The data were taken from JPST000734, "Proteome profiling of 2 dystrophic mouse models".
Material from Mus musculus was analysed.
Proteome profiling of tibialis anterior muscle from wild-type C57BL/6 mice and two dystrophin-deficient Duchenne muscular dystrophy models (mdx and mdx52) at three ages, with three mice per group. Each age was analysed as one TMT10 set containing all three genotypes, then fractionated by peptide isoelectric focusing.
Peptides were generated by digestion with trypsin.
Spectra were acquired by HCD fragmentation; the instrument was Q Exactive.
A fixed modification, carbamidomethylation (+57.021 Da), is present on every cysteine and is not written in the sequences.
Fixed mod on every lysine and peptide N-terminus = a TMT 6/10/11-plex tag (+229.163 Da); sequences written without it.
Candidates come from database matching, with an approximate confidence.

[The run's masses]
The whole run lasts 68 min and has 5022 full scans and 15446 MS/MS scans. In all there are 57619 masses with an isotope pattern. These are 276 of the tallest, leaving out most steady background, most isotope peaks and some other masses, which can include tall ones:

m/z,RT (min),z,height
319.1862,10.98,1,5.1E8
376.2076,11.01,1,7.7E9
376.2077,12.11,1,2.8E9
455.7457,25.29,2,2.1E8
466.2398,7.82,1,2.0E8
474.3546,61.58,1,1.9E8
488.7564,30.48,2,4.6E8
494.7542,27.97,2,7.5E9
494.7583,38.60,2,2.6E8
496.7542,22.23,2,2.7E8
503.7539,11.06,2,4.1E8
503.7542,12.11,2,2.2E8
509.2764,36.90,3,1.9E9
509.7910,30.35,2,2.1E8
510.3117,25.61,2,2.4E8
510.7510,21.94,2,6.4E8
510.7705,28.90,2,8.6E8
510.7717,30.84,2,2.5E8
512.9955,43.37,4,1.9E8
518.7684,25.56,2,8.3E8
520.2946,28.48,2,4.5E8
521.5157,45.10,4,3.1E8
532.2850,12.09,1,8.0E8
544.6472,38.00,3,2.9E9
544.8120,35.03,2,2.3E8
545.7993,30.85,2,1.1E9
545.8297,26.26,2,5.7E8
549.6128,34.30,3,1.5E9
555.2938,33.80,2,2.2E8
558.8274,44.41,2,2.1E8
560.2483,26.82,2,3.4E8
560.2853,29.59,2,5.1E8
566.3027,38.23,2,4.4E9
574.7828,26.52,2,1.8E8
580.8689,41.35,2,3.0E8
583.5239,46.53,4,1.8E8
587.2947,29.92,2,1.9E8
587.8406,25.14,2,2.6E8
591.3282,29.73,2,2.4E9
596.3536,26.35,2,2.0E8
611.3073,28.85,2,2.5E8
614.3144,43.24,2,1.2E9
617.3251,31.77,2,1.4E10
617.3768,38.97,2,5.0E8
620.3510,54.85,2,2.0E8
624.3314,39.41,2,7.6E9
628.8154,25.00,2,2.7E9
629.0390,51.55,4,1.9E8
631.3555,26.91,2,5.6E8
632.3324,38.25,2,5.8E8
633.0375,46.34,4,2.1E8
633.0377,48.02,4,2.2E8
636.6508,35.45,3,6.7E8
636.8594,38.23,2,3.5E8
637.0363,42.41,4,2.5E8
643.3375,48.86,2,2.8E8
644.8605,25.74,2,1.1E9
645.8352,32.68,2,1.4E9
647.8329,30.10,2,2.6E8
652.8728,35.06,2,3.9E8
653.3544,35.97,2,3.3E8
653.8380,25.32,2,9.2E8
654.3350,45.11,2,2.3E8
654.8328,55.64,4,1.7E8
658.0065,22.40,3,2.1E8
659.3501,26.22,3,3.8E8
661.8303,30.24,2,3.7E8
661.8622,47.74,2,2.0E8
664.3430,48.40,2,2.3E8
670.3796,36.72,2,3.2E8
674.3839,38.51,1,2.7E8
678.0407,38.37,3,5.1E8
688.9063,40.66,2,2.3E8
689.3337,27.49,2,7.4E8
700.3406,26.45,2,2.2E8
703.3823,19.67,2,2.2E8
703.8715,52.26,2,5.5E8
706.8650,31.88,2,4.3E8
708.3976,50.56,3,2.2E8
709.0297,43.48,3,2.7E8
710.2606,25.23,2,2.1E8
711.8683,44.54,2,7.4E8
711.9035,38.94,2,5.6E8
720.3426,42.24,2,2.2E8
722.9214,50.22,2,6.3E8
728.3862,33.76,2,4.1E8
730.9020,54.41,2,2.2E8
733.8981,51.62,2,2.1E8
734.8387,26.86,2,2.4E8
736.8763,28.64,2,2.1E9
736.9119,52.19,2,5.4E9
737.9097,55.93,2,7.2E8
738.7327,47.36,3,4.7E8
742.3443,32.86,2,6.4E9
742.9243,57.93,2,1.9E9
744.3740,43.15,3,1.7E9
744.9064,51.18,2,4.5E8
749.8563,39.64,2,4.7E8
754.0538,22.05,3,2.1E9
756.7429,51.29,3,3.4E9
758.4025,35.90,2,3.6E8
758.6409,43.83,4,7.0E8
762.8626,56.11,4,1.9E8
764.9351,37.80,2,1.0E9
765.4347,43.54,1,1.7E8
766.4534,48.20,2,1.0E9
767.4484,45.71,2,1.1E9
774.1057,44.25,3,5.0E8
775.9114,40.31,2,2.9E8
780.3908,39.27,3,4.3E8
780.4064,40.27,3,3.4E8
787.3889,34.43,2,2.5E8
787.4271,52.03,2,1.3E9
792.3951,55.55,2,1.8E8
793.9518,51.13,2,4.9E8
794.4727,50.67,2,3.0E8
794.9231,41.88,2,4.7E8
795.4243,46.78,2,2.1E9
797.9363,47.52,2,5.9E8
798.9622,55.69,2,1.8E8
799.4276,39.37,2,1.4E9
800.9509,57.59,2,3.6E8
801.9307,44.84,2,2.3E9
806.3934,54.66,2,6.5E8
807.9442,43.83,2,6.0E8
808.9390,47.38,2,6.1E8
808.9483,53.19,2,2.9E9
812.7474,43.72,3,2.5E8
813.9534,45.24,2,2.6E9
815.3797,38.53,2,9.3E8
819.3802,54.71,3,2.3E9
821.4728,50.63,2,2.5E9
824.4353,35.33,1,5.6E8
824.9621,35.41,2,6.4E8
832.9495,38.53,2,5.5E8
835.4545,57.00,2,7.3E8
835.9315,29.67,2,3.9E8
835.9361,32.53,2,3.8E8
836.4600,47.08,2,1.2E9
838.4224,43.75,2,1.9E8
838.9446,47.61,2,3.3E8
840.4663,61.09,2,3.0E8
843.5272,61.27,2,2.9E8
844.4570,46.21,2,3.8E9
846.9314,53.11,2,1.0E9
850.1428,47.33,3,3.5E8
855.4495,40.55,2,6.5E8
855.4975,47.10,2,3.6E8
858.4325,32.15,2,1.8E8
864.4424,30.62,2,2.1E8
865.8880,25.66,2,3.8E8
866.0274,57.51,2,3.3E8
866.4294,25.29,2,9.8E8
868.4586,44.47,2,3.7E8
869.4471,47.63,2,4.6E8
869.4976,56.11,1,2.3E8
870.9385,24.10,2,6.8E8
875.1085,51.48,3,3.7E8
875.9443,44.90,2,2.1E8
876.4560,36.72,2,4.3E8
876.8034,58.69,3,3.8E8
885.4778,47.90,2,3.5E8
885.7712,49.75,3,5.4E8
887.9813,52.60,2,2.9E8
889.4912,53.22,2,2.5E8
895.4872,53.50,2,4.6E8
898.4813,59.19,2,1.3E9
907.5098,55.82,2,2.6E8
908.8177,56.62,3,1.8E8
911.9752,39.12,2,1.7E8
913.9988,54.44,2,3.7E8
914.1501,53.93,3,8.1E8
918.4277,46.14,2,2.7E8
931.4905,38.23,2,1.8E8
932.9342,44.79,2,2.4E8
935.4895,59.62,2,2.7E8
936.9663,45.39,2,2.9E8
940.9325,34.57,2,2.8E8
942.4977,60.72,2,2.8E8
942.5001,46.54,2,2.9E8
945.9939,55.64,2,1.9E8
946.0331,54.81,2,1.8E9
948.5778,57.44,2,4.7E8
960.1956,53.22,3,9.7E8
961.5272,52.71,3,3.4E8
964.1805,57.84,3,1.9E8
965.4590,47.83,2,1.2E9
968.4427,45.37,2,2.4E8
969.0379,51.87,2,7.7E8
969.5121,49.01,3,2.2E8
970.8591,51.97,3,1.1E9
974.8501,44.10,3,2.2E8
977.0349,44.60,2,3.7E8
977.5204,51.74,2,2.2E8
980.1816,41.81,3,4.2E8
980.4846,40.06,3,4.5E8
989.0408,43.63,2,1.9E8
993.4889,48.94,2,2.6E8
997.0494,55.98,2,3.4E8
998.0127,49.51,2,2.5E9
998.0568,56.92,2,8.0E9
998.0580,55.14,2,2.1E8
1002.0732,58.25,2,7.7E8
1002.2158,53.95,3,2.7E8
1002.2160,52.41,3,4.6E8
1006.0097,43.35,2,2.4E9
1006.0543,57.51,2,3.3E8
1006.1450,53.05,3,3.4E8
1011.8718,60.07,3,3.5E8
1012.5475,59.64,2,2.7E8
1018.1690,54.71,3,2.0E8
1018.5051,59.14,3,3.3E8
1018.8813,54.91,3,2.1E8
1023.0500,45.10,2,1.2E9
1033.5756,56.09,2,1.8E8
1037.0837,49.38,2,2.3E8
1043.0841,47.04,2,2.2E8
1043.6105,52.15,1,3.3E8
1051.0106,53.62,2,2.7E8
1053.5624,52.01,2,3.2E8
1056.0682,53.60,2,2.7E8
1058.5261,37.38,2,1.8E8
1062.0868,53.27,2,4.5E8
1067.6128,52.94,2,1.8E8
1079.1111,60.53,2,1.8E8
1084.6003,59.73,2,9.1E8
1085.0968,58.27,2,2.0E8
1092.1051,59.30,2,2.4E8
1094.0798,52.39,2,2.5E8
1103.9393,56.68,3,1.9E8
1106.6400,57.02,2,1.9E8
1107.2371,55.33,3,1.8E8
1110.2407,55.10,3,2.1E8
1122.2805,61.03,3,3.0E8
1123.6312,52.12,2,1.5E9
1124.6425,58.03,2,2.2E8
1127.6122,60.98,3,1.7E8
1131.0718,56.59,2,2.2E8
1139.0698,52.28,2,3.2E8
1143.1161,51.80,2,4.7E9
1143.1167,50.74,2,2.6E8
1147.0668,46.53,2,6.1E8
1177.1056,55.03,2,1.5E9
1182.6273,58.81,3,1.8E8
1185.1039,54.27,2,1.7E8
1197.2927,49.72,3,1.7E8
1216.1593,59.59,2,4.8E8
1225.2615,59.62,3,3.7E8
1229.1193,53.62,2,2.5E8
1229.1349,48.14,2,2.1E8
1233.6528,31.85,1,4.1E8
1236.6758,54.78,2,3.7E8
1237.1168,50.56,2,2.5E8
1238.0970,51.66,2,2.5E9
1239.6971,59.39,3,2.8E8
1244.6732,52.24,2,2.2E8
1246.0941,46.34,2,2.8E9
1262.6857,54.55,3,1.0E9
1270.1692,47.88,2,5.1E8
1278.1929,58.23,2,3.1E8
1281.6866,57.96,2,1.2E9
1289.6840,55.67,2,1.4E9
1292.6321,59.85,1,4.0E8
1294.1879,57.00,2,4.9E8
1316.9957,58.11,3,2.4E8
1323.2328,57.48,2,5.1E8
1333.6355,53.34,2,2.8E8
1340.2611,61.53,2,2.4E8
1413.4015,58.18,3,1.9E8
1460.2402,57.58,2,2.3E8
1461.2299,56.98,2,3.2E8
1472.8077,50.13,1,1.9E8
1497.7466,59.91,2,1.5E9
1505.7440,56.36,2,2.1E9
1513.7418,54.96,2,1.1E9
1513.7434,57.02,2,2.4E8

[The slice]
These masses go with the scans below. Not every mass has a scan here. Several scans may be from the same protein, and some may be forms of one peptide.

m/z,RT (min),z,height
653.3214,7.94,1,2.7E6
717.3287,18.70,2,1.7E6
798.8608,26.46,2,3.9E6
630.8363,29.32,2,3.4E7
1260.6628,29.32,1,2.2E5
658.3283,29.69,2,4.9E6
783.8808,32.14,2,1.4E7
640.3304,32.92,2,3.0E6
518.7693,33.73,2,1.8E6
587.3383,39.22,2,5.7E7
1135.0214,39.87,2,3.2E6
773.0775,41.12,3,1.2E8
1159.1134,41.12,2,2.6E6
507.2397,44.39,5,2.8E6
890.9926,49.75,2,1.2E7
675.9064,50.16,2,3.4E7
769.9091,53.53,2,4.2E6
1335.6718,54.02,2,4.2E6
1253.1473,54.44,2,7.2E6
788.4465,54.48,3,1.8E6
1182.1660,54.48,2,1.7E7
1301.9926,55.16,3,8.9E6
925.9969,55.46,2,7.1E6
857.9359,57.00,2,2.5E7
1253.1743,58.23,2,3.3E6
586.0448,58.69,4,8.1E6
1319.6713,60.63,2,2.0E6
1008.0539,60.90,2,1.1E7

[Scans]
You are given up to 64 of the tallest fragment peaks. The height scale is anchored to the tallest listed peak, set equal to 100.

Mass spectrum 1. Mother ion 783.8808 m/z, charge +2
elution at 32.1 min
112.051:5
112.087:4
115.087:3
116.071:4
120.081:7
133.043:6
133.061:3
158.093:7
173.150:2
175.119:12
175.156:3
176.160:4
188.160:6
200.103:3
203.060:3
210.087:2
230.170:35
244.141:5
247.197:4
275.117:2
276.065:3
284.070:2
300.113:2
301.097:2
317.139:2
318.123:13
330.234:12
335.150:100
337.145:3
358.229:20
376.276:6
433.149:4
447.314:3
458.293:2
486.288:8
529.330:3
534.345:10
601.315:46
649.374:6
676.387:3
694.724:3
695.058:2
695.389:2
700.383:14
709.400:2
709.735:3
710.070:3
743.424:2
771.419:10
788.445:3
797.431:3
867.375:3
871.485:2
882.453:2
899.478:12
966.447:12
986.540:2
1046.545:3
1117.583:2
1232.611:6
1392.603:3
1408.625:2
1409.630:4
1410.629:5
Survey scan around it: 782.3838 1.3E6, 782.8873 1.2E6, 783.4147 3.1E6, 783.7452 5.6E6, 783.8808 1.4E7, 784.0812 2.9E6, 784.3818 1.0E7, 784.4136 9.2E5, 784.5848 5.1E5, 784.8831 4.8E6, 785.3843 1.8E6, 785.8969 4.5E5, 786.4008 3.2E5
Hits:
1. QQDVAQFADCR (almost certain)
Protein: Syncoilin (Sync, Q9EPM5)
Interpreted peaks: 112.087 immonium R-NH3; 120.081 immonium F; 133.043 immonium C(cam); 158.093 y1-NH3; 175.119 y1; 200.103 internal-AQ; 230.170 tag ion; 276.065 internal-DC; 317.139 y2-H2O; 318.123 y2-NH3; 330.234 a1; 335.150 y2; 358.229 b1; 433.149 y3-NH3; 458.293 a2; 486.288 b2; 601.315 b3; 700.383 b4; 743.424 a5; 771.419 b5; 867.375 y7; 871.485 a6; 882.453 b6-NH3; 899.478 b6; 966.447 y8; 1046.545 b7; 1117.583 b8; 1232.611 b9

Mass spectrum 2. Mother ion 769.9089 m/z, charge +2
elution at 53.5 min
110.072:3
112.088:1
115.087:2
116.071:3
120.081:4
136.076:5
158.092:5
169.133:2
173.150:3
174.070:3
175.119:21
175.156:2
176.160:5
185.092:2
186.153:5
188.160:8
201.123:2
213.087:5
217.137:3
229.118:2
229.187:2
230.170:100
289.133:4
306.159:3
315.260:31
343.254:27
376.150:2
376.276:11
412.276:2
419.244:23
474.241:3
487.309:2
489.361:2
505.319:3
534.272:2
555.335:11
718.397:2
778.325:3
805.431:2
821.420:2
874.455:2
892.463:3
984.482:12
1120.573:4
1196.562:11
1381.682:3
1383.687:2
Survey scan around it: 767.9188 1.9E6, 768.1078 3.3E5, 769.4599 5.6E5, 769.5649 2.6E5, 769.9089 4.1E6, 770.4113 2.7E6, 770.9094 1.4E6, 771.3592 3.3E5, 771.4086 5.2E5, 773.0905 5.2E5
Hits:
1. LPDYSSIDIMR (almost certain)
Protein: E3 ubiquitin-protein ligase TRIP12 (Trip12, G5E870)
Interpreted peaks: 112.088 immonium R-NH3; 136.076 immonium Y; 158.092 y1-NH3; 175.119 y1; 185.092 internal-PD-CO; 201.123 internal-SI; 213.087 internal-PD; 229.118 internal-ID; 230.170 tag ion; 289.133 y2-NH3; 306.159 y2; 315.260 a1; 343.254 b1; 376.150 internal-PDY; 419.244 y3; 534.272 y4; 555.335 b3; 718.397 b4; 805.431 b5; 821.420 y7; 874.455 b6-H2O; 892.463 b6; 984.482 y8; 1120.573 b8; 1196.562 y10

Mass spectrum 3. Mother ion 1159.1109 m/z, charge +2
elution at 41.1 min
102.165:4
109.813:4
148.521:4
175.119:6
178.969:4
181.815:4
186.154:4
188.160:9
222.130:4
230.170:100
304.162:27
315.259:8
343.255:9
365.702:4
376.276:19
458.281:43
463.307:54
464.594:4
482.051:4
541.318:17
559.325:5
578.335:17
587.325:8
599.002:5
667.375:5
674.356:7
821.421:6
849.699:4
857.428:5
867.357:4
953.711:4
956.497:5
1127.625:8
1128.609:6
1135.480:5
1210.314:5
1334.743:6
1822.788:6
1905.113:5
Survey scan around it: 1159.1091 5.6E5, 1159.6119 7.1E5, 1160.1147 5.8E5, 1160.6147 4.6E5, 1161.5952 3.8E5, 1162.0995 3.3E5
Hits:
1. LDESFYGPEKDDSK (almost certain)
Protein: Cardiomyopathy-associated protein 5 (Cmya5, E9QLJ0)
Interpreted peaks: 230.170 tag ion; 315.259 a1; 343.255 b1; 376.276 y1; 458.281 b2; 463.307 y2; 559.325 a3; 578.335 y3; 587.325 b3; 667.375 y8 2+; 674.356 b4; 821.421 b5

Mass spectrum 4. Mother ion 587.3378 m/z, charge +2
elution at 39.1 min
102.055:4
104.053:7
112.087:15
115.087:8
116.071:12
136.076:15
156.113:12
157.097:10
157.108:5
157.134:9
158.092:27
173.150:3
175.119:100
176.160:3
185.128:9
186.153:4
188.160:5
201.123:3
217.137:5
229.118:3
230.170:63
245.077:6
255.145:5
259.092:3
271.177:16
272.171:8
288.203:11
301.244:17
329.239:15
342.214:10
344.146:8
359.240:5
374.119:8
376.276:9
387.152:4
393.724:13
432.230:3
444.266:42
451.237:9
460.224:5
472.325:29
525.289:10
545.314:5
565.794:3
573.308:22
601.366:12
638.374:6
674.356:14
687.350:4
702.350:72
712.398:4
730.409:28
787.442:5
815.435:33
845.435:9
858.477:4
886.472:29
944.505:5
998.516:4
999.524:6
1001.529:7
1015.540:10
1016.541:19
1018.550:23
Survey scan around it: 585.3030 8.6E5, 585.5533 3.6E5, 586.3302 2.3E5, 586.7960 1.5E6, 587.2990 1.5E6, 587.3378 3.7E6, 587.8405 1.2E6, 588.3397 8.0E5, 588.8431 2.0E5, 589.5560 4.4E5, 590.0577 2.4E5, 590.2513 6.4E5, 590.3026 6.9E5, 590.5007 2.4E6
Hits:
1. VDEEIALR (almost certain)
Protein: Serine/threonine-protein phosphatase 2B catalytic subunit beta isoform (Ppp3cb, P48453)
Interpreted peaks: 102.055 immonium E; 112.087 immonium R-NH3; 157.108 y1-H2O; 157.134 internal-IA-CO; 158.092 y1-NH3; 175.119 y1; 185.128 internal-IA; 230.170 tag ion; 245.077 internal-DE; 259.092 internal-EE; 271.177 y2-NH3; 288.203 y2; 301.244 a1; 329.239 b1; 342.214 y3-NH3; 359.240 y3; 374.119 internal-DEE; 444.266 b2; 472.325 y4; 545.314 a3; 573.308 b3; 601.366 y5; 674.356 a4; 702.350 b4; 712.398 y6-H2O; 730.409 y6; 787.442 a5; 815.435 b5; 845.435 y7; 858.477 a6; 886.472 b6

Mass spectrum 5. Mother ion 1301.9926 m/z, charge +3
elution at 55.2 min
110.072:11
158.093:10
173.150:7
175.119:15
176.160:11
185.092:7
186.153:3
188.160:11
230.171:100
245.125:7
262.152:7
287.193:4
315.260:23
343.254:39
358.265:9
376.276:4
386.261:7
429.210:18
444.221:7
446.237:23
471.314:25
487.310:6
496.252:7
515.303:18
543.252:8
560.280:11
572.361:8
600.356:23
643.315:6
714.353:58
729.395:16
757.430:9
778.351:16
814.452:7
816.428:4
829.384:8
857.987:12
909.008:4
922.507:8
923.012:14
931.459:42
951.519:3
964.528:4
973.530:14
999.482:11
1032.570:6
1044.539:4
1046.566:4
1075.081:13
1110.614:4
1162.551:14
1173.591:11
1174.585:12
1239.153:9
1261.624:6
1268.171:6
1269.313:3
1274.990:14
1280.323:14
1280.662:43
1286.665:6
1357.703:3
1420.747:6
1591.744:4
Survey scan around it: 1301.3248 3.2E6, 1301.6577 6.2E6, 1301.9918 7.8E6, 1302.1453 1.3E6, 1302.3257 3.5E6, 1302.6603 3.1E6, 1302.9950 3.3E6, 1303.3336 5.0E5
Hits:
1. LQEESDLELAKETFGVNNTVYGIDAM(ox)NPSSR isolated at M+2 (highly likely)
2. LQEESDLELAKETFGVNN(deam)TVYGIDAM(ox)NPSSR isolated at M+1 (less likely)
3. LQEESDLELAKETFGVN(deam)NTVYGIDAM(ox)NPSSR isolated at M+1 (less likely)
The extra dalton could be deamidation or an isotope peak.
Protein: Eukaryotic translation initiation factor 3 subunit J-A (Eif3j1, Q3UGC7) (or a close relative)
Interpreted peaks under the best match: 158.093 y1-NH3; 175.119 y1; 185.092 internal-PS; 230.171 tag ion; 245.125 y2-NH3; 262.152 y2; 315.260 a1; 343.254 b1; 429.210 y4-NH3; 446.237 y4; 471.314 b2; 487.310 internal-KE; 543.252 y5-NH3; 560.280 y5; 572.361 a3; 600.356 b3; 643.315 y6-CH4SO; 714.353 y7-CH4SO; 729.395 b4; 778.351 y7; 816.428 b5; 829.384 y8-CH4SO; 857.987 b11 2+; 922.507 b12 2+; 923.012 b12 2+ 13C; 931.459 b6; 964.528 b13-NH3 2+; 999.482 y10-CH4SO; 1044.539 b7; 1046.566 b14 2+; 1075.081 b15 2+; 1162.551 y11-CH4SO; 1173.591 b8; 1174.585 b8 13C; 1261.624 y12-CH4SO; 1280.662 b19-NH3 2+; 1286.665 b9; 1357.703 b10

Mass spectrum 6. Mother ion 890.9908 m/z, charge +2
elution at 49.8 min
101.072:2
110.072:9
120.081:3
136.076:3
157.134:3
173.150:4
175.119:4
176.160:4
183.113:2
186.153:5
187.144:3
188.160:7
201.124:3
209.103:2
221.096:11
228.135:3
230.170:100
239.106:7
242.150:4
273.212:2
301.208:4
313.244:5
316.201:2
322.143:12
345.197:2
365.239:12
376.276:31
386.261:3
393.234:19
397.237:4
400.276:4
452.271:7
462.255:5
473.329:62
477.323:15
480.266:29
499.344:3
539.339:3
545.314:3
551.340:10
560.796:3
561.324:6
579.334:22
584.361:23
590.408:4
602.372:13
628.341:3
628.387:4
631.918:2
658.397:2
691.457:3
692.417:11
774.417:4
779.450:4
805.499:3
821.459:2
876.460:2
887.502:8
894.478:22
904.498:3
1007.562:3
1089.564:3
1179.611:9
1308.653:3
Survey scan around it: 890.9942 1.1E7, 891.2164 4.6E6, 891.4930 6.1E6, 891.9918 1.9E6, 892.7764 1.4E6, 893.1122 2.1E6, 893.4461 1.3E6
Hits:
1. YSVLSDLGDEPK (almost certain)
Protein: Cardiomyopathy-associated protein 5 (Cmya5, E9QLJ0)
Interpreted peaks: 136.076 immonium Y; 183.113 internal-LS-H2O; 201.124 internal-LS; 230.170 tag ion; 365.239 a1; 376.276 y1; 393.234 b1; 452.271 a2; 462.255 b2-H2O; 473.329 y2; 480.266 b2; 551.340 a3; 561.324 b3-H2O; 579.334 b3; 584.361 y3-H2O; 602.372 y3; 692.417 b4; 774.417 y5; 779.450 b5; 876.460 b6-H2O; 887.502 y6; 894.478 b6; 1007.562 b7; 1089.564 y8; 1179.611 b9; 1308.653 b10

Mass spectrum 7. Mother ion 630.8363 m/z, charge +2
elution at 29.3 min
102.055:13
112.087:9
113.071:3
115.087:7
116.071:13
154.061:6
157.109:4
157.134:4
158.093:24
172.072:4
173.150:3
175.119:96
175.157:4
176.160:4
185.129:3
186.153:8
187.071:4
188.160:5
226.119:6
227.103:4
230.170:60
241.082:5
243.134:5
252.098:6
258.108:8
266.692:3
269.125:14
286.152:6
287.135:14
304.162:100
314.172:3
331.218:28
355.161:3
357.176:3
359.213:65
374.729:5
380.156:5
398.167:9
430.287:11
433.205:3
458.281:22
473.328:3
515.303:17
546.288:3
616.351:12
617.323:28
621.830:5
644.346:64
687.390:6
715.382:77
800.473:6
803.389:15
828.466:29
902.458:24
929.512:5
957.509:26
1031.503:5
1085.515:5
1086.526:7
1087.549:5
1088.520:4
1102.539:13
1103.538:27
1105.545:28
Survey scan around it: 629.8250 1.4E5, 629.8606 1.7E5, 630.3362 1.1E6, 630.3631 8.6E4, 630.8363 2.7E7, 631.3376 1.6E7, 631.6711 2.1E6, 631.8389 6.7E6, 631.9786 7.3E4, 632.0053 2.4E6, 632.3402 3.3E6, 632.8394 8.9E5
Hits:
1. EVGEALEER (almost certain)
Protein: Coiled-coil domain-containing protein 127 (Ccdc127, Q3TC33)
Interpreted peaks: 102.055 immonium E; 112.087 immonium R-NH3; 157.109 y1-H2O; 157.134 internal-AL-CO; 158.093 y1-NH3; 175.119 y1; 185.129 internal-AL; 187.071 internal-GE; 230.170 tag ion; 243.134 internal-LE; 258.108 internal-GEA; 286.152 y2-H2O; 287.135 y2-NH3; 304.162 y2; 314.172 internal-EAL; 331.218 a1; 357.176 internal-VGEA; 359.213 b1; 430.287 a2; 433.205 y3; 458.281 b2; 515.303 b3; 546.288 y4; 616.351 a4; 617.323 y5; 621.830 p-H2O 2+; 644.346 b4; 687.390 a5; 715.382 b5; 800.473 a6; 803.389 y7; 828.466 b6; 902.458 y8; 929.512 a7; 957.509 b7

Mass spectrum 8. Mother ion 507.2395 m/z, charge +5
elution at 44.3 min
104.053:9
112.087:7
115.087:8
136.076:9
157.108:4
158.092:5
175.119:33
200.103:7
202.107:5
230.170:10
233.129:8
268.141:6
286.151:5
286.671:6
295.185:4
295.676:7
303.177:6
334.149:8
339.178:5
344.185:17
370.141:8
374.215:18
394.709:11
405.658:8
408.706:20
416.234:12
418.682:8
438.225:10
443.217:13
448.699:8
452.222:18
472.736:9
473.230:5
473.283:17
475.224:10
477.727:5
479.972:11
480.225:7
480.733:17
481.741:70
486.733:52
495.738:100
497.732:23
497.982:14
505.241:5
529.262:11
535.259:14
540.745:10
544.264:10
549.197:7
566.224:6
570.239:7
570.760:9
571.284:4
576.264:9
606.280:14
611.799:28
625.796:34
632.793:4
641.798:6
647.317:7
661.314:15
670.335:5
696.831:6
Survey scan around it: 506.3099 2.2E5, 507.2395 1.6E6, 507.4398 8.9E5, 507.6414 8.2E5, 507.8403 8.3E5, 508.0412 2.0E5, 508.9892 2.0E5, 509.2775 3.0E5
Hits:
1. ADRDESSPYAAMLAAQDVAQR and a calcium ion in place of two protons (+37.947 Da), position not fixed by the fragments (highly likely)
Protein: Small ribosomal subunit protein uS11 (Rps14, P62264)
Interpreted peaks: 104.053 immonium M; 112.087 immonium R-NH3; 136.076 immonium Y; 157.108 y1-H2O; 158.092 y1-NH3; 175.119 y1; 200.103 internal-AQ; 230.170 tag ion; 286.151 y2-NH3; 286.671 b3 2+; 303.177 y2; 344.185 b4 2+; 374.215 y3; 408.706 b5 2+; 416.234 b2; 443.217 b6-H2O 2+; 448.699 y8 2+; 452.222 b6 2+; 473.283 y4; 486.733 b7-H2O 2+; 495.738 b7 2+; 505.241 y9 2+; 535.259 b8-H2O 2+; 544.264 b8 2+; 570.760 y10 2+; 606.280 y11 2+; 625.796 b9 2+; 632.793 y12-H2O 2+; 641.798 y12 2+; 661.314 b10 2+; 670.335 b4-NH3; 696.831 b11 2+

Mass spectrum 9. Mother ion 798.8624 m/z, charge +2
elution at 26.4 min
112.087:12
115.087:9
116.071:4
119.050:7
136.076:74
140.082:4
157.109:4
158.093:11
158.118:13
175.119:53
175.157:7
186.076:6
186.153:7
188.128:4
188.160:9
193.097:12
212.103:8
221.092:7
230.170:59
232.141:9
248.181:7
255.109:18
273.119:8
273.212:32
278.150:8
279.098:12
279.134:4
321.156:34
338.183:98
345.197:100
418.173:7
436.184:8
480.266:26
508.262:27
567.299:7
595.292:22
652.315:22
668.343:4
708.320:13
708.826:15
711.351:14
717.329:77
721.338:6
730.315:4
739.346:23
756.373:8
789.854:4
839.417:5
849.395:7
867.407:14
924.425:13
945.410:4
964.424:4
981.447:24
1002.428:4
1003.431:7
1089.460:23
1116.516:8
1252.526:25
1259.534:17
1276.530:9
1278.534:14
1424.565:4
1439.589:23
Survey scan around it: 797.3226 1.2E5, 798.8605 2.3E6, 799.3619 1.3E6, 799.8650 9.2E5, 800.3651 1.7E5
Hits:
1. DYSGSQGGYDRY (almost certain)
Protein: RNA-binding protein 3 (Rbm3, O89086)
Interpreted peaks: 112.087 immonium R-NH3; 136.076 immonium Y; 193.097 internal-GY-CO; 221.092 internal-GY; 230.170 tag ion; 255.109 internal-GSQ-H2O; 273.119 internal-GSQ; 279.098 internal-YD; 321.156 y2-NH3; 338.183 y2; 345.197 b1; 436.184 y3-NH3; 480.266 a2; 508.262 b2; 567.299 a3; 595.292 b3; 652.315 b4; 708.320 b11 2+; 708.826 b11 2+ 13C; 711.351 a5; 721.338 b5-H2O; 730.315 y6; 739.346 b5; 789.854 p-H2O 2+; 849.395 b6-H2O; 867.407 b6; 924.425 b7; 945.410 y8; 964.424 b8-NH3; 981.447 b8; 1002.428 y9; 1089.460 y10; 1252.526 y11; 1259.534 b10

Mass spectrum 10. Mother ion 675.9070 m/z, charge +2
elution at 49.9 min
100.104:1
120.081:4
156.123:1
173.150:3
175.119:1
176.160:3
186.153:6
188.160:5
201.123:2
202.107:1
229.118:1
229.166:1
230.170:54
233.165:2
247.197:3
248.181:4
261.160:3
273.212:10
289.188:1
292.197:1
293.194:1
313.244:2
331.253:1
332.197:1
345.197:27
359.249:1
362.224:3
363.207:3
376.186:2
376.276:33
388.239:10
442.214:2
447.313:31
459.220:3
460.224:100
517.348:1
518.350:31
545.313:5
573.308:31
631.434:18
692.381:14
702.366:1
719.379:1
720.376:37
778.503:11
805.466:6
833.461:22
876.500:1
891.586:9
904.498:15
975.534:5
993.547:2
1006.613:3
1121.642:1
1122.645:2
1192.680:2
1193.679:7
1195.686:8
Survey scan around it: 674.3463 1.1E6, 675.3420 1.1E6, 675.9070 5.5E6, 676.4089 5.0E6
Hits:
1. DDLFLAAK (almost certain)
Protein: Histone-lysine N-methyltransferase Smyd1 (Smyd1, P97443)
Interpreted peaks: 120.081 immonium F; 201.123 internal-DL-CO; 229.118 internal-DL; 230.170 tag ion; 233.165 internal-LF-CO; 261.160 internal-LF; 332.197 internal-FLA; 345.197 b1; 359.249 y1-NH3; 376.186 internal-DLF; 376.276 y1; 442.214 b2-H2O; 447.313 y2; 460.224 b2; 518.350 y3; 545.313 a3; 573.308 b3; 631.434 y4; 692.381 a4; 702.366 b4-H2O; 720.376 b4; 778.503 y5; 805.466 a5; 833.461 b5; 876.500 a6; 891.586 y6; 904.498 b6; 975.534 b7; 1006.613 y7

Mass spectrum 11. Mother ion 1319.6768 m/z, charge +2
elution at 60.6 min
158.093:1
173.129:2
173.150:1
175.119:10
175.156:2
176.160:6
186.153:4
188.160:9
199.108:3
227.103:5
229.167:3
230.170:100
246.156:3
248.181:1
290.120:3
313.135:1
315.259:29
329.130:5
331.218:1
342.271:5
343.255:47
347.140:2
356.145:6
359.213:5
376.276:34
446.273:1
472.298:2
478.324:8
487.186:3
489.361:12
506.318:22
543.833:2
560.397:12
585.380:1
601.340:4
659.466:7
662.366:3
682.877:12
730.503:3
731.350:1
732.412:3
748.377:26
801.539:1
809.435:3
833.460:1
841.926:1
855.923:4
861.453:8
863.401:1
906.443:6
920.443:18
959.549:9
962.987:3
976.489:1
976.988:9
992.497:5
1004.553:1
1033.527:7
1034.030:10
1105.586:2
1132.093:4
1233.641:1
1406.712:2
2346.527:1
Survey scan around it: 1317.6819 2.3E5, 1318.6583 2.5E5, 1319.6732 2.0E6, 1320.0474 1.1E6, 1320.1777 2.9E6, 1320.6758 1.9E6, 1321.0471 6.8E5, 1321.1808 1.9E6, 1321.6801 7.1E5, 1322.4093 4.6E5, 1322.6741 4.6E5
Hits:
1. IYPEEMIQTGISAIDGMNSIAR (almost certain)
Protein: V-type proton ATPase subunit B, brain isoform (Atp6v1b2, P62814)
Interpreted peaks: 158.093 y1-NH3; 175.119 y1; 230.170 tag ion; 246.156 y2; 315.259 a1; 343.255 b1; 356.145 internal-PEE; 446.273 y4; 478.324 a2; 487.186 internal-PEEM; 506.318 b2; 731.350 y7-NH3; 732.412 b4; 748.377 y7; 833.460 a5; 861.453 b5; 863.401 y8; 976.489 y9; 992.497 b6; 1105.586 b7; 1233.641 b8

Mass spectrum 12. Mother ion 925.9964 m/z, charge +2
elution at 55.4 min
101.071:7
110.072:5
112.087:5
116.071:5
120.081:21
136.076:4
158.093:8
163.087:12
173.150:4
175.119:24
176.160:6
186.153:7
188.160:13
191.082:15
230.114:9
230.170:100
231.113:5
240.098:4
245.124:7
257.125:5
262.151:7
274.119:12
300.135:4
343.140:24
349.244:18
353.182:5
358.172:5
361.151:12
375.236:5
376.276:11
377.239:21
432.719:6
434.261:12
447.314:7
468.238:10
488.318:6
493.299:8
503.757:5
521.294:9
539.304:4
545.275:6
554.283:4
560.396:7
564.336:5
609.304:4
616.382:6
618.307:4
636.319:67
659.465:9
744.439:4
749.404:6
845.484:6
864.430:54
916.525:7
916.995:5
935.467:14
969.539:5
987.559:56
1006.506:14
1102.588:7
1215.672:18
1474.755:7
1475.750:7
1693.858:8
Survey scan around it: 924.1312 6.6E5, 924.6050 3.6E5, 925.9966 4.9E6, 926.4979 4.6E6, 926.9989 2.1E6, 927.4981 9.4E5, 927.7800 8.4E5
Hits:
1. FGSDLDAATQQLLSR (almost certain)
Protein: ATP synthase F(1) complex subunit alpha, mitochondrial (Atp5f1a, Q03265)
Interpreted peaks: 101.071 immonium Q; 112.087 immonium R-NH3; 120.081 immonium F; 158.093 y1-NH3; 175.119 y1; 230.114 internal-TQ; 230.170 tag ion; 245.124 y2-NH3; 257.125 internal-QQ; 262.151 y2; 349.244 a1; 358.172 internal-TQQ; 375.236 y3; 377.239 b1; 434.261 b2; 488.318 y4; 493.299 a3; 521.294 b3; 616.382 y5; 618.307 b4-H2O; 636.319 b4; 744.439 y6; 749.404 b5; 845.484 y7; 864.430 b6; 916.525 y8; 916.995 p-H2O 2+; 935.467 b7; 987.559 y9; 1006.506 b8; 1102.588 y10; 1215.672 y11; 1474.755 y14; 1475.750 y14 13C

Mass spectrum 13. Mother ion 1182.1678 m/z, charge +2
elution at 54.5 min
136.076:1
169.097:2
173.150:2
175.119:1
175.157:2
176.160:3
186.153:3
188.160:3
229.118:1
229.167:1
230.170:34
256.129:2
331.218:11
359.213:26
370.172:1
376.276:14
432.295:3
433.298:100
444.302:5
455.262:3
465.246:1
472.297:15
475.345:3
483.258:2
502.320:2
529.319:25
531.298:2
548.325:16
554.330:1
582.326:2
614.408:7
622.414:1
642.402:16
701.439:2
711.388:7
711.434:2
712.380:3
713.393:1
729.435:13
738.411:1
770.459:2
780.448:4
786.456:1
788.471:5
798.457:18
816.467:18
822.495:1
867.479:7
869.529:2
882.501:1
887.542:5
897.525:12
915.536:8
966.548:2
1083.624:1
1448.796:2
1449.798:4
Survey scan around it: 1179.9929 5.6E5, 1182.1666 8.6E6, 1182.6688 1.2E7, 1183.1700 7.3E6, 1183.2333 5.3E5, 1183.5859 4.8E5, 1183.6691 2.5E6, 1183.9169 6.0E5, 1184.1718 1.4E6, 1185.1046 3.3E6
Hits:
1. ELGLSSVPASGGLVGVYN(deam)GK (almost certain)
Protein: Prenylcysteine oxidase 1 (Pcyox1, Q9CQF9)
Interpreted peaks: 136.076 immonium Y; 169.097 internal-PA; 230.170 tag ion; 256.129 internal-PAS; 331.218 a1; 359.213 b1; 370.172 internal-PASGG; 376.276 y1; 433.298 y2; 444.302 a2; 472.297 b2; 483.258 internal-PASGGL; 529.319 b3; 531.298 y3-NH3; 548.325 y3; 614.408 a4; 642.402 b4; 701.439 a5; 711.388 y4; 729.435 b5; 788.471 a6; 798.457 b6-H2O; 816.467 b6; 867.479 y6; 887.542 a7; 897.525 b7-H2O; 915.536 b7; 966.548 y7; 1083.624 b9; 1448.796 y13; 1449.798 y13 13C

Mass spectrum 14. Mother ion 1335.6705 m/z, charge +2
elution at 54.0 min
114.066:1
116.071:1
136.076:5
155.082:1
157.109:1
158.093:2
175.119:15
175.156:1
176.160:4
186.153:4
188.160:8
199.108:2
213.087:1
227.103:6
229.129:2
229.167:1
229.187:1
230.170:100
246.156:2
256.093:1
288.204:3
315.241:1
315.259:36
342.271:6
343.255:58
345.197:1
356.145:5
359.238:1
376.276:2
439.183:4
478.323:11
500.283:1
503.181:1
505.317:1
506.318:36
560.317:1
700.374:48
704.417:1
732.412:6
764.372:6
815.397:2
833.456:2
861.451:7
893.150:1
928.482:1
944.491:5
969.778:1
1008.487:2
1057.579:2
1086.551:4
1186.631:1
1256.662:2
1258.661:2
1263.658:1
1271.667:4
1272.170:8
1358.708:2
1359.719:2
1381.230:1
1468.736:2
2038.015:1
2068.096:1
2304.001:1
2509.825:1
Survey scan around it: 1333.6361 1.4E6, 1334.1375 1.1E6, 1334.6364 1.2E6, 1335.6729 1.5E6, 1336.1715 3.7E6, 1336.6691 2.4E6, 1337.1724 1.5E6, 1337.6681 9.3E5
Compared with scan 11, this peptide measures about 31.99 Da heavier. Recurring here: scan 11's b1, b2, b4, b5, y1 and y2.
Hits:
1. IYPEEM(ox)IQTGISAIDGM(ox)NSIAR (almost certain)
Protein: V-type proton ATPase subunit B, brain isoform (Atp6v1b2, P62814)
Interpreted peaks: 136.076 immonium Y; 157.109 y1-H2O; 158.093 y1-NH3; 175.119 y1; 199.108 internal-PE-CO; 227.103 internal-PE; 229.129 y2-NH3; 230.170 tag ion; 246.156 y2; 315.259 a1; 343.255 b1; 356.145 internal-PEE; 359.238 y3; 478.323 a2; 503.181 internal-PEEM(ox); 506.318 b2; 560.317 y5; 700.374 y7-CH4SO; 704.417 a4; 732.412 b4; 764.372 y7; 815.397 y8-CH4SO; 833.456 a5; 861.451 b5; 928.482 y9-CH4SO; 944.491 b6-CH4SO; 1008.487 b6; 1057.579 b7-CH4SO; 1086.551 y11-CH4SO; 1256.662 y13-CH4SO

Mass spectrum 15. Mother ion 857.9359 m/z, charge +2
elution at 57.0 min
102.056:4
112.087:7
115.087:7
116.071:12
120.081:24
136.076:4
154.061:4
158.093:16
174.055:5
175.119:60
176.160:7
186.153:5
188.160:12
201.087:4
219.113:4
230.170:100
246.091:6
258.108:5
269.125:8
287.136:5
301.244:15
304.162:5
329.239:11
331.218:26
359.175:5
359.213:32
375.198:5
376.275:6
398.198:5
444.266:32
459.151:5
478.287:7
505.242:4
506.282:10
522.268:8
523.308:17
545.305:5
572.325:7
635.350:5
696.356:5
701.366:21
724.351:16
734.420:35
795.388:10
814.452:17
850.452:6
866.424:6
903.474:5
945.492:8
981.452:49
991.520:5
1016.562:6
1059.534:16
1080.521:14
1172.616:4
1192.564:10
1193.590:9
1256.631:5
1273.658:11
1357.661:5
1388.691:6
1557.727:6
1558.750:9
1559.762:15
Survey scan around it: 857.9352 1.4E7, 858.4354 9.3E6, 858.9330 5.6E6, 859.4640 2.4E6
Hits:
1. EFW(diox)AADVIFAER (highly likely)
Protein: Histone-lysine N-methyltransferase Smyd1 (Smyd1, P97443)
Interpreted peaks: 102.056 immonium E; 112.087 immonium R-NH3; 120.081 immonium F; 158.093 y1-NH3; 175.119 y1; 201.087 internal-AE; 219.113 internal-FA; 230.170 tag ion; 258.108 internal-AAD; 287.136 y2-NH3; 304.162 y2; 331.218 a1; 359.213 b1; 375.198 y3; 478.287 a2; 505.242 y4-NH3; 506.282 b2; 522.268 y4; 635.350 y5; 696.356 a3; 724.351 b3; 734.420 y6; 795.388 b4; 866.424 b5; 981.452 b6; 991.520 y9; 1080.521 b7; 1192.564 y10-NH3

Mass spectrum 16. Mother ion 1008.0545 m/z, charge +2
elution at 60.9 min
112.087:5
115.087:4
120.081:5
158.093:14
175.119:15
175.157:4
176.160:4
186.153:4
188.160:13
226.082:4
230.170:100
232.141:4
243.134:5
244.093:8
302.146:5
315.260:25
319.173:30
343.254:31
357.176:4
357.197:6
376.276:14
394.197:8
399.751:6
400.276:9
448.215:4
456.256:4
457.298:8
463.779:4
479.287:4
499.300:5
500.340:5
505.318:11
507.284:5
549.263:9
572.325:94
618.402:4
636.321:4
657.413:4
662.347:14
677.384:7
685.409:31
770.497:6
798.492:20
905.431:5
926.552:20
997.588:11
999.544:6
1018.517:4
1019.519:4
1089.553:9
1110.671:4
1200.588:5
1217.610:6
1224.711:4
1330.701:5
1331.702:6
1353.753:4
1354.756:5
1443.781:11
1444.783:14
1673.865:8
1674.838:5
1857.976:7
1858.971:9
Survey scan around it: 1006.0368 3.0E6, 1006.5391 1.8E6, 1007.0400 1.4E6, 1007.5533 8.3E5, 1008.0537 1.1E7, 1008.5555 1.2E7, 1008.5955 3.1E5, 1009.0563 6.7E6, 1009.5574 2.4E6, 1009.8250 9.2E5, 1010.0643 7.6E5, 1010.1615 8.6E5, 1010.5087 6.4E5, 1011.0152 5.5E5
Hits:
1. LGGDLLQALNEITESGR (almost certain)
Protein: Integrin beta-2 (Itgb2, P11835)
Interpreted peaks: 112.087 immonium R-NH3; 158.093 y1-NH3; 175.119 y1; 226.082 internal-NE-H2O; 230.170 tag ion; 232.141 y2; 243.134 internal-EI; 244.093 internal-NE; 302.146 y3-NH3; 315.260 a1; 319.173 y3; 343.254 b1; 357.176 internal-LNE; 400.276 b2; 448.215 y4; 457.298 b3; 549.263 y5; 572.325 b4; 657.413 a5; 662.347 y6; 685.409 b5; 770.497 a6; 798.492 b6; 905.431 y8; 926.552 b7; 997.588 b8; 999.544 p-NH3 2+; 1018.517 y9; 1019.519 y9 13C; 1089.553 y10; 1110.671 b9; 1200.588 y11-NH3; 1217.610 y11; 1224.711 b10; 1330.701 y12; 1331.702 y12 13C; 1353.753 b11; 1354.756 b11 13C; 1443.781 y13; 1444.783 y13 13C

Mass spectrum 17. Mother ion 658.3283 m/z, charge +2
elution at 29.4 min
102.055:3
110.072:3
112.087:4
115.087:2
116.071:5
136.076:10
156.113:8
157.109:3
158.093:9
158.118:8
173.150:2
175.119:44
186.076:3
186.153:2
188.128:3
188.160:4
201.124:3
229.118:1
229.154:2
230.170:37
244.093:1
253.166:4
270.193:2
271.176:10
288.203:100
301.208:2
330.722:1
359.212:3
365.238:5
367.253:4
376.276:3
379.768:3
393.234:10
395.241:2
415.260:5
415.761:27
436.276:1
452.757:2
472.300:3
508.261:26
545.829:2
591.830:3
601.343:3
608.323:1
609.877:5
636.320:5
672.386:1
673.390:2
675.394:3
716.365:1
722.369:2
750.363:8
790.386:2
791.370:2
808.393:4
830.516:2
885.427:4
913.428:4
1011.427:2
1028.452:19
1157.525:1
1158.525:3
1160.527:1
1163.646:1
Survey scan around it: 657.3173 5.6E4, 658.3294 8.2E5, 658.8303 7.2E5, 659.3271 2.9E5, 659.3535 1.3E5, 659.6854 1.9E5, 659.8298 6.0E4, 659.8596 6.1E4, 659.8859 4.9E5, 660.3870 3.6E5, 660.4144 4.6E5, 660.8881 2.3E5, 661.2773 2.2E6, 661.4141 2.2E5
Hits:
1. YDQNYDIR (almost certain)
Protein: AP-3 complex subunit beta-1 (Ap3b1, Q9Z1T1) (or a close relative)
Interpreted peaks: 112.087 immonium R-NH3; 136.076 immonium Y; 157.109 y1-H2O; 158.093 y1-NH3; 175.119 y1; 201.124 internal-DI-CO; 229.118 internal-DI; 230.170 tag ion; 244.093 internal-DQ; 270.193 y2-H2O; 271.176 y2-NH3; 288.203 y2; 365.238 a1; 393.234 b1; 508.261 b2; 608.323 a3; 636.320 b3; 722.369 a4; 750.363 b4; 790.386 y6-H2O; 791.370 y6-NH3; 808.393 y6; 885.427 a5; 913.428 b5; 1011.427 b6-NH3; 1028.452 b6

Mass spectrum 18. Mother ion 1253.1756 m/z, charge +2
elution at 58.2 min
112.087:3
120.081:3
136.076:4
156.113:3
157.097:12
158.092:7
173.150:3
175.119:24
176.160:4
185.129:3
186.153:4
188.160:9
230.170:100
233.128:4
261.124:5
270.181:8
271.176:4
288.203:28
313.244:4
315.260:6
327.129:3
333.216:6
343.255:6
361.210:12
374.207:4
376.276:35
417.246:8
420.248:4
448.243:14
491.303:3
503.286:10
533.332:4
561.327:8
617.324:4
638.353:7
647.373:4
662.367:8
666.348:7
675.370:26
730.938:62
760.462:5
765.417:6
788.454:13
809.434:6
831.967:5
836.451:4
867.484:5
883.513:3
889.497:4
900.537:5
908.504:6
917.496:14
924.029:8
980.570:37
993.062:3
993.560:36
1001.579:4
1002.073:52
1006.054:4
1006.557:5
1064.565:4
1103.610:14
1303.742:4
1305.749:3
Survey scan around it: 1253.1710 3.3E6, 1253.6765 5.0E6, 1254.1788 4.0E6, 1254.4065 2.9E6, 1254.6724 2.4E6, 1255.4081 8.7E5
Hits:
1. MSLNLEPDNVGVVVFGNDK (almost certain)
Protein: ATP synthase F(1) complex subunit alpha, mitochondrial (Atp5f1a, Q03265)
Interpreted peaks: 120.081 immonium F; 230.170 tag ion; 327.129 internal-PDN; 333.216 a1; 361.210 b1; 376.276 y1; 420.248 a2; 448.243 b2; 491.303 y2; 533.332 a3; 561.327 b3; 647.373 a4; 662.367 y4; 675.370 b4; 760.462 a5; 788.454 b5; 809.434 y5; 889.497 a6; 908.504 y6; 917.496 b6; 1064.565 y18-NH3 2+

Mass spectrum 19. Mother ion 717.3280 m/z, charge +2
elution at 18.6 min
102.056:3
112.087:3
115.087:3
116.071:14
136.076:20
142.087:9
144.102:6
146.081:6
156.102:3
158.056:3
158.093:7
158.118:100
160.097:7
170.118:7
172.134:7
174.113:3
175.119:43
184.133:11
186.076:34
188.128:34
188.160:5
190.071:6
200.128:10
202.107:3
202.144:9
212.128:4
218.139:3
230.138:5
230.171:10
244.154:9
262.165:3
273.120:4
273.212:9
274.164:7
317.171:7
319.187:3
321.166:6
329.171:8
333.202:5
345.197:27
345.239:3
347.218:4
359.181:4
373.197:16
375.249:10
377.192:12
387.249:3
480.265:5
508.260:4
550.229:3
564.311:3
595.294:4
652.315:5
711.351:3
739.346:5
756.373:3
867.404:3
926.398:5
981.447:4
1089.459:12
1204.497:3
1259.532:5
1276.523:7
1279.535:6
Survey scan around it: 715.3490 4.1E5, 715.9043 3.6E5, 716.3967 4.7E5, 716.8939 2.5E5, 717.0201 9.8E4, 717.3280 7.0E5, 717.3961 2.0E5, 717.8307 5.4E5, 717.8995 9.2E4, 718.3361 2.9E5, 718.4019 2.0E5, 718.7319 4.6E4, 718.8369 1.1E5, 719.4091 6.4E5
Compared with scan 9, the neutral mass is about 163.07 Da lighter. Recurring here: that scan's b1, b2, b3, b4, b5, b6, b8 and b10. Moved by the same mass: scan 9's y2 to 175.119 (y1 here), y10 to 926.398 (y9 here), y11 to 1089.459 (y10 here).
Hits:
1. DYSGSQGGYDR (almost certain)
Protein: RNA-binding protein 3 (Rbm3, O89086)
Interpreted peaks: 112.087 immonium R-NH3; 136.076 immonium Y; 158.093 y1-NH3; 175.119 y1; 230.171 tag ion; 273.120 y2-NH3; 345.197 b1; 480.265 a2; 508.260 b2; 550.229 y5-NH3; 595.294 b3; 652.315 b4; 711.351 a5; 739.346 b5; 867.404 b6; 926.398 y9; 981.447 b8; 1089.459 y10; 1259.532 b10

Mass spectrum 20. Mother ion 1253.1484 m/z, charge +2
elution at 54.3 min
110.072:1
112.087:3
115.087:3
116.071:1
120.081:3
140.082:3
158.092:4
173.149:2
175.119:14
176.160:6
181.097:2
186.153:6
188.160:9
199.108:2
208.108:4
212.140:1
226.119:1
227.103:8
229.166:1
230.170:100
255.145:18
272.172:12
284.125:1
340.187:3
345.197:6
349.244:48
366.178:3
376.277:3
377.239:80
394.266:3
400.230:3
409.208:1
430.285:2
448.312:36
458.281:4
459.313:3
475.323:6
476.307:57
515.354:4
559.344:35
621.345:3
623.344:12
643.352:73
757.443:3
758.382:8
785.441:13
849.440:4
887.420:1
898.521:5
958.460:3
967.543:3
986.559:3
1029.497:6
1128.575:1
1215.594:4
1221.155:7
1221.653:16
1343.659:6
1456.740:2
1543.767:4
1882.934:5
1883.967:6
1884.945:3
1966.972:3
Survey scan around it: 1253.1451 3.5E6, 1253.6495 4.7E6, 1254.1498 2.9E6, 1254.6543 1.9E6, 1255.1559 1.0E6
Hits:
1. FVM(ox)PELSLGASVAAEDGSVQPR (almost certain)
Protein: Cardiomyopathy-associated protein 5 (Cmya5, E9QLJ0)
Interpreted peaks: 112.087 immonium R-NH3; 120.081 immonium F; 158.092 y1-NH3; 175.119 y1; 199.108 internal-PE-CO; 226.119 internal-QP; 227.103 internal-PE; 230.170 tag ion; 255.145 y2-NH3; 272.172 y2; 340.187 internal-PEL; 349.244 a1; 377.239 b1; 400.230 y3; 448.312 a2; 476.307 b2; 559.344 b3-CH4SO; 623.344 b3; 643.352 y6; 758.382 y7; 785.441 b5-CH4SO; 849.440 b5; 887.420 y8; 898.521 b6-CH4SO; 958.460 y9; 1029.497 y10; 1128.575 y11; 1215.594 y12; 1221.155 p-CH4SO 2+; 1221.653 p-CH4SO 2+ 13C; 1343.659 y14; 1456.740 y15; 1543.767 y16

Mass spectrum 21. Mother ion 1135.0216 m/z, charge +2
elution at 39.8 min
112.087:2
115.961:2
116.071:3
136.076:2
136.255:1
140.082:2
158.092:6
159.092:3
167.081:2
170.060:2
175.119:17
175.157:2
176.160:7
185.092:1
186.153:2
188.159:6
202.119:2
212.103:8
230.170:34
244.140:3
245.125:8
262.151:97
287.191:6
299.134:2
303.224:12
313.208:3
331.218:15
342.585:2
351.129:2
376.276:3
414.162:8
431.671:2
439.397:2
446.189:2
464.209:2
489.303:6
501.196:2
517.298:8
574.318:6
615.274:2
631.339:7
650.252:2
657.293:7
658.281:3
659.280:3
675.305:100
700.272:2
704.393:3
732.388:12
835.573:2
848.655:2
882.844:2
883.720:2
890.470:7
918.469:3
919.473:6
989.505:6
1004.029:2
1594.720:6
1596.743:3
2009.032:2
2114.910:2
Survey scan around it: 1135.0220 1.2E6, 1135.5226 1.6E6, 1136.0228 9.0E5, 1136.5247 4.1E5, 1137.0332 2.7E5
Hits:
1. TWGGTWAQTSSSDPNSDSR (almost certain)
Protein: Connector enhancer of kinase suppressor of Ras 1 (Cnksr1, A2A9K7)
Interpreted peaks: 112.087 immonium R-NH3; 158.092 y1-NH3; 159.092 immonium W; 175.119 y1; 212.103 internal-PN; 230.170 tag ion; 244.140 y2-H2O; 245.125 y2-NH3; 262.151 y2; 299.134 internal-PNS; 303.224 a1; 331.218 b1; 414.162 internal-SDPN; 464.209 y4; 489.303 a2; 501.196 internal-PNSDS; 517.298 b2; 574.318 b3; 631.339 b4; 657.293 y6-H2O; 658.281 y6-NH3; 675.305 y6; 704.393 a5; 732.388 b5; 890.470 a6; 918.469 b6; 989.505 b7; 1594.720 b13

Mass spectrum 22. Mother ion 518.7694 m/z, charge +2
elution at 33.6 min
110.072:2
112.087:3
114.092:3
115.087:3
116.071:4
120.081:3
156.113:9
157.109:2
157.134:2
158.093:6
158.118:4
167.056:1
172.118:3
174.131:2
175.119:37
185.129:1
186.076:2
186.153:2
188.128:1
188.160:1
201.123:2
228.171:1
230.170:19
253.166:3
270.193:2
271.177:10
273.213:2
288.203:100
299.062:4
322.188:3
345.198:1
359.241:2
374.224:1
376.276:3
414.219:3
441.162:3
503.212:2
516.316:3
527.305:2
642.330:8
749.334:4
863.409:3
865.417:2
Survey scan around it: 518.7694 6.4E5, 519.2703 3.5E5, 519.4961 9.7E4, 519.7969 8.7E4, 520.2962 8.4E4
Hits:
1. DAM(ox)ADIR (highly likely)
Protein: Coiled-coil domain-containing protein 158 (Ccdc158, Q8CDI6)
Interpreted peaks: 112.087 immonium R-NH3; 157.109 y1-H2O; 158.093 y1-NH3; 175.119 y1; 230.170 tag ion; 270.193 y2-H2O; 271.177 y2-NH3; 288.203 y2; 345.198 b1; 749.334 b5

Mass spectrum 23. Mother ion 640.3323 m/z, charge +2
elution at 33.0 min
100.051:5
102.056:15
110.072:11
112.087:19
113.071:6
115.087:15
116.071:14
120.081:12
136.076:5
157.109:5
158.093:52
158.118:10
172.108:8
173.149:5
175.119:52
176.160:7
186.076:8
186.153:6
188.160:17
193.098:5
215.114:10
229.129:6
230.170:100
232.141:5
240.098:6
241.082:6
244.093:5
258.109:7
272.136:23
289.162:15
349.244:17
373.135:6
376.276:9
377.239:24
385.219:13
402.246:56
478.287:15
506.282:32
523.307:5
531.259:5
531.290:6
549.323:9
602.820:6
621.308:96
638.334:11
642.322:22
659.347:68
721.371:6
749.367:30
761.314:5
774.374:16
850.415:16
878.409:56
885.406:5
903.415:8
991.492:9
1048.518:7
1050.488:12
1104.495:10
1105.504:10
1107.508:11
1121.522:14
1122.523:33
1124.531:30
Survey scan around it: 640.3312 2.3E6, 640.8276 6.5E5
Hits:
1. FEDQELGGR (highly likely)
Protein: Tyrosine-protein kinase BAZ1B (Baz1b, Q9Z277)
Interpreted peaks: 102.056 immonium E; 112.087 immonium R-NH3; 120.081 immonium F; 157.109 y1-H2O; 158.093 y1-NH3; 175.119 y1; 215.114 y2-NH3; 230.170 tag ion; 232.141 y2; 240.098 internal-QE-H2O; 244.093 internal-DQ; 258.109 internal-QE; 272.136 y3-NH3; 289.162 y3; 349.244 a1; 373.135 internal-EDQ; 377.239 b1; 385.219 y4-NH3; 402.246 y4; 478.287 a2; 506.282 b2; 531.290 y5; 621.308 b3; 642.322 y6-NH3; 659.347 y6; 721.371 a4; 749.367 b4; 774.374 y7; 850.415 a5; 878.409 b5; 885.406 y8-H2O; 903.415 y8; 991.492 b6; 1048.518 b7

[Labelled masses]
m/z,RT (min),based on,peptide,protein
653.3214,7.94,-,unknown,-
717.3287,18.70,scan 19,DYSGSQGGYDR,Rbm3
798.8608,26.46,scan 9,DYSGSQGGYDRY,Rbm3
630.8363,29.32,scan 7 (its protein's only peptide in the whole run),EVGEALEER,Ccdc127 (rests on one peptide)
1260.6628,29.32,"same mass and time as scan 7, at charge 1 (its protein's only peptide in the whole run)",EVGEALEER,Ccdc127 (rests on one peptide)
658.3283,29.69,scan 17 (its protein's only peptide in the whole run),YDQNYDIR,Ap3b1 (or a close relative) (rests on one peptide)
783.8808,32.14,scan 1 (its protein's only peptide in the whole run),QQDVAQFADCR,Sync (rests on one peptide)
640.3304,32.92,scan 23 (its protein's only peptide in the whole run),FEDQELGGR,Baz1b (rests on one peptide)
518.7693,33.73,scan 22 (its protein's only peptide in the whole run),DAM(ox)ADIR,Ccdc158 (rests on one peptide)
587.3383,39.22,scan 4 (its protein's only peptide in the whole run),VDEEIALR,Ppp3cb (rests on one peptide)
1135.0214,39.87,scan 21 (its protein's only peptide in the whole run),TWGGTWAQTSSSDPNSDSR,Cnksr1 (rests on one peptide)
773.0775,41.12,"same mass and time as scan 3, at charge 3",LDESFYGPEKDDSK,Cmya5
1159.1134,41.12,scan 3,LDESFYGPEKDDSK,Cmya5
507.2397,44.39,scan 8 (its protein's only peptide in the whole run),"ADRDESSPYAAMLAAQDVAQR and a calcium ion in place of two protons (+37.947 Da), position not fixed by the fragments",Rps14 (rests on one peptide)
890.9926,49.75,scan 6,YSVLSDLGDEPK,Cmya5
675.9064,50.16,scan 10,DDLFLAAK,Smyd1
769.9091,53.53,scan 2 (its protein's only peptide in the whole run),LPDYSSIDIMR,Trip12 (rests on one peptide)
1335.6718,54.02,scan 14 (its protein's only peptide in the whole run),IYPEEM(ox)IQTGISAIDGM(ox)NSIAR,Atp6v1b2 (rests on one peptide)
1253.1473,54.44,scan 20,FVM(ox)PELSLGASVAAEDGSVQPR,Cmya5
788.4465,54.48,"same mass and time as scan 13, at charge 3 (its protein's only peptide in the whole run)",ELGLSSVPASGGLVGVYN(deam)GK,Pcyox1 (rests on one peptide)
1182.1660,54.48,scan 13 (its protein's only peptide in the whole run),ELGLSSVPASGGLVGVYN(deam)GK,Pcyox1 (rests on one peptide)
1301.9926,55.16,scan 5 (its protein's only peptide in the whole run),LQEESDLELAKETFGVNNTVYGIDAM(ox)NPSSR isolated at M+2,Eif3j1 (or a close relative) (rests on one peptide)
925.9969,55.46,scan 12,FGSDLDAATQQLLSR,Atp5f1a
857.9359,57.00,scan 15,EFW(diox)AADVIFAER,Smyd1
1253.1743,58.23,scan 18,MSLNLEPDNVGVVVFGNDK,Atp5f1a
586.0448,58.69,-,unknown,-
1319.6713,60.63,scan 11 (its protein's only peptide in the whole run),IYPEEMIQTGISAIDGMNSIAR,Atp6v1b2 (rests on one peptide)
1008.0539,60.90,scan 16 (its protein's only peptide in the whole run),LGGDLLQALNEITESGR,Itgb2 (rests on one peptide)

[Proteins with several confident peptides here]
- Scans 3, 6 and 20: 3 peptides of Cardiomyopathy-associated protein 5 (Cmya5, E9QLJ0). These scans cover residues 1352-1363, 2384-2405 and 2722-2735 of its 3676 residues.
- Scans 9 and 19: 2 peptides of RNA-binding protein 3 (Rbm3, O89086). These scans cover residues 131-142 of its 153 residues.
- Scans 10 and 15: 2 peptides of Histone-lysine N-methyltransferase Smyd1 (Smyd1, P97443). These scans cover residues 26-37 and 285-292 of its 490 residues.
- Scans 12 and 18: 2 peptides of ATP synthase F(1) complex subunit alpha, mitochondrial (Atp5f1a, Q03265). These scans cover residues 105-123 and 449-463 of its 553 residues.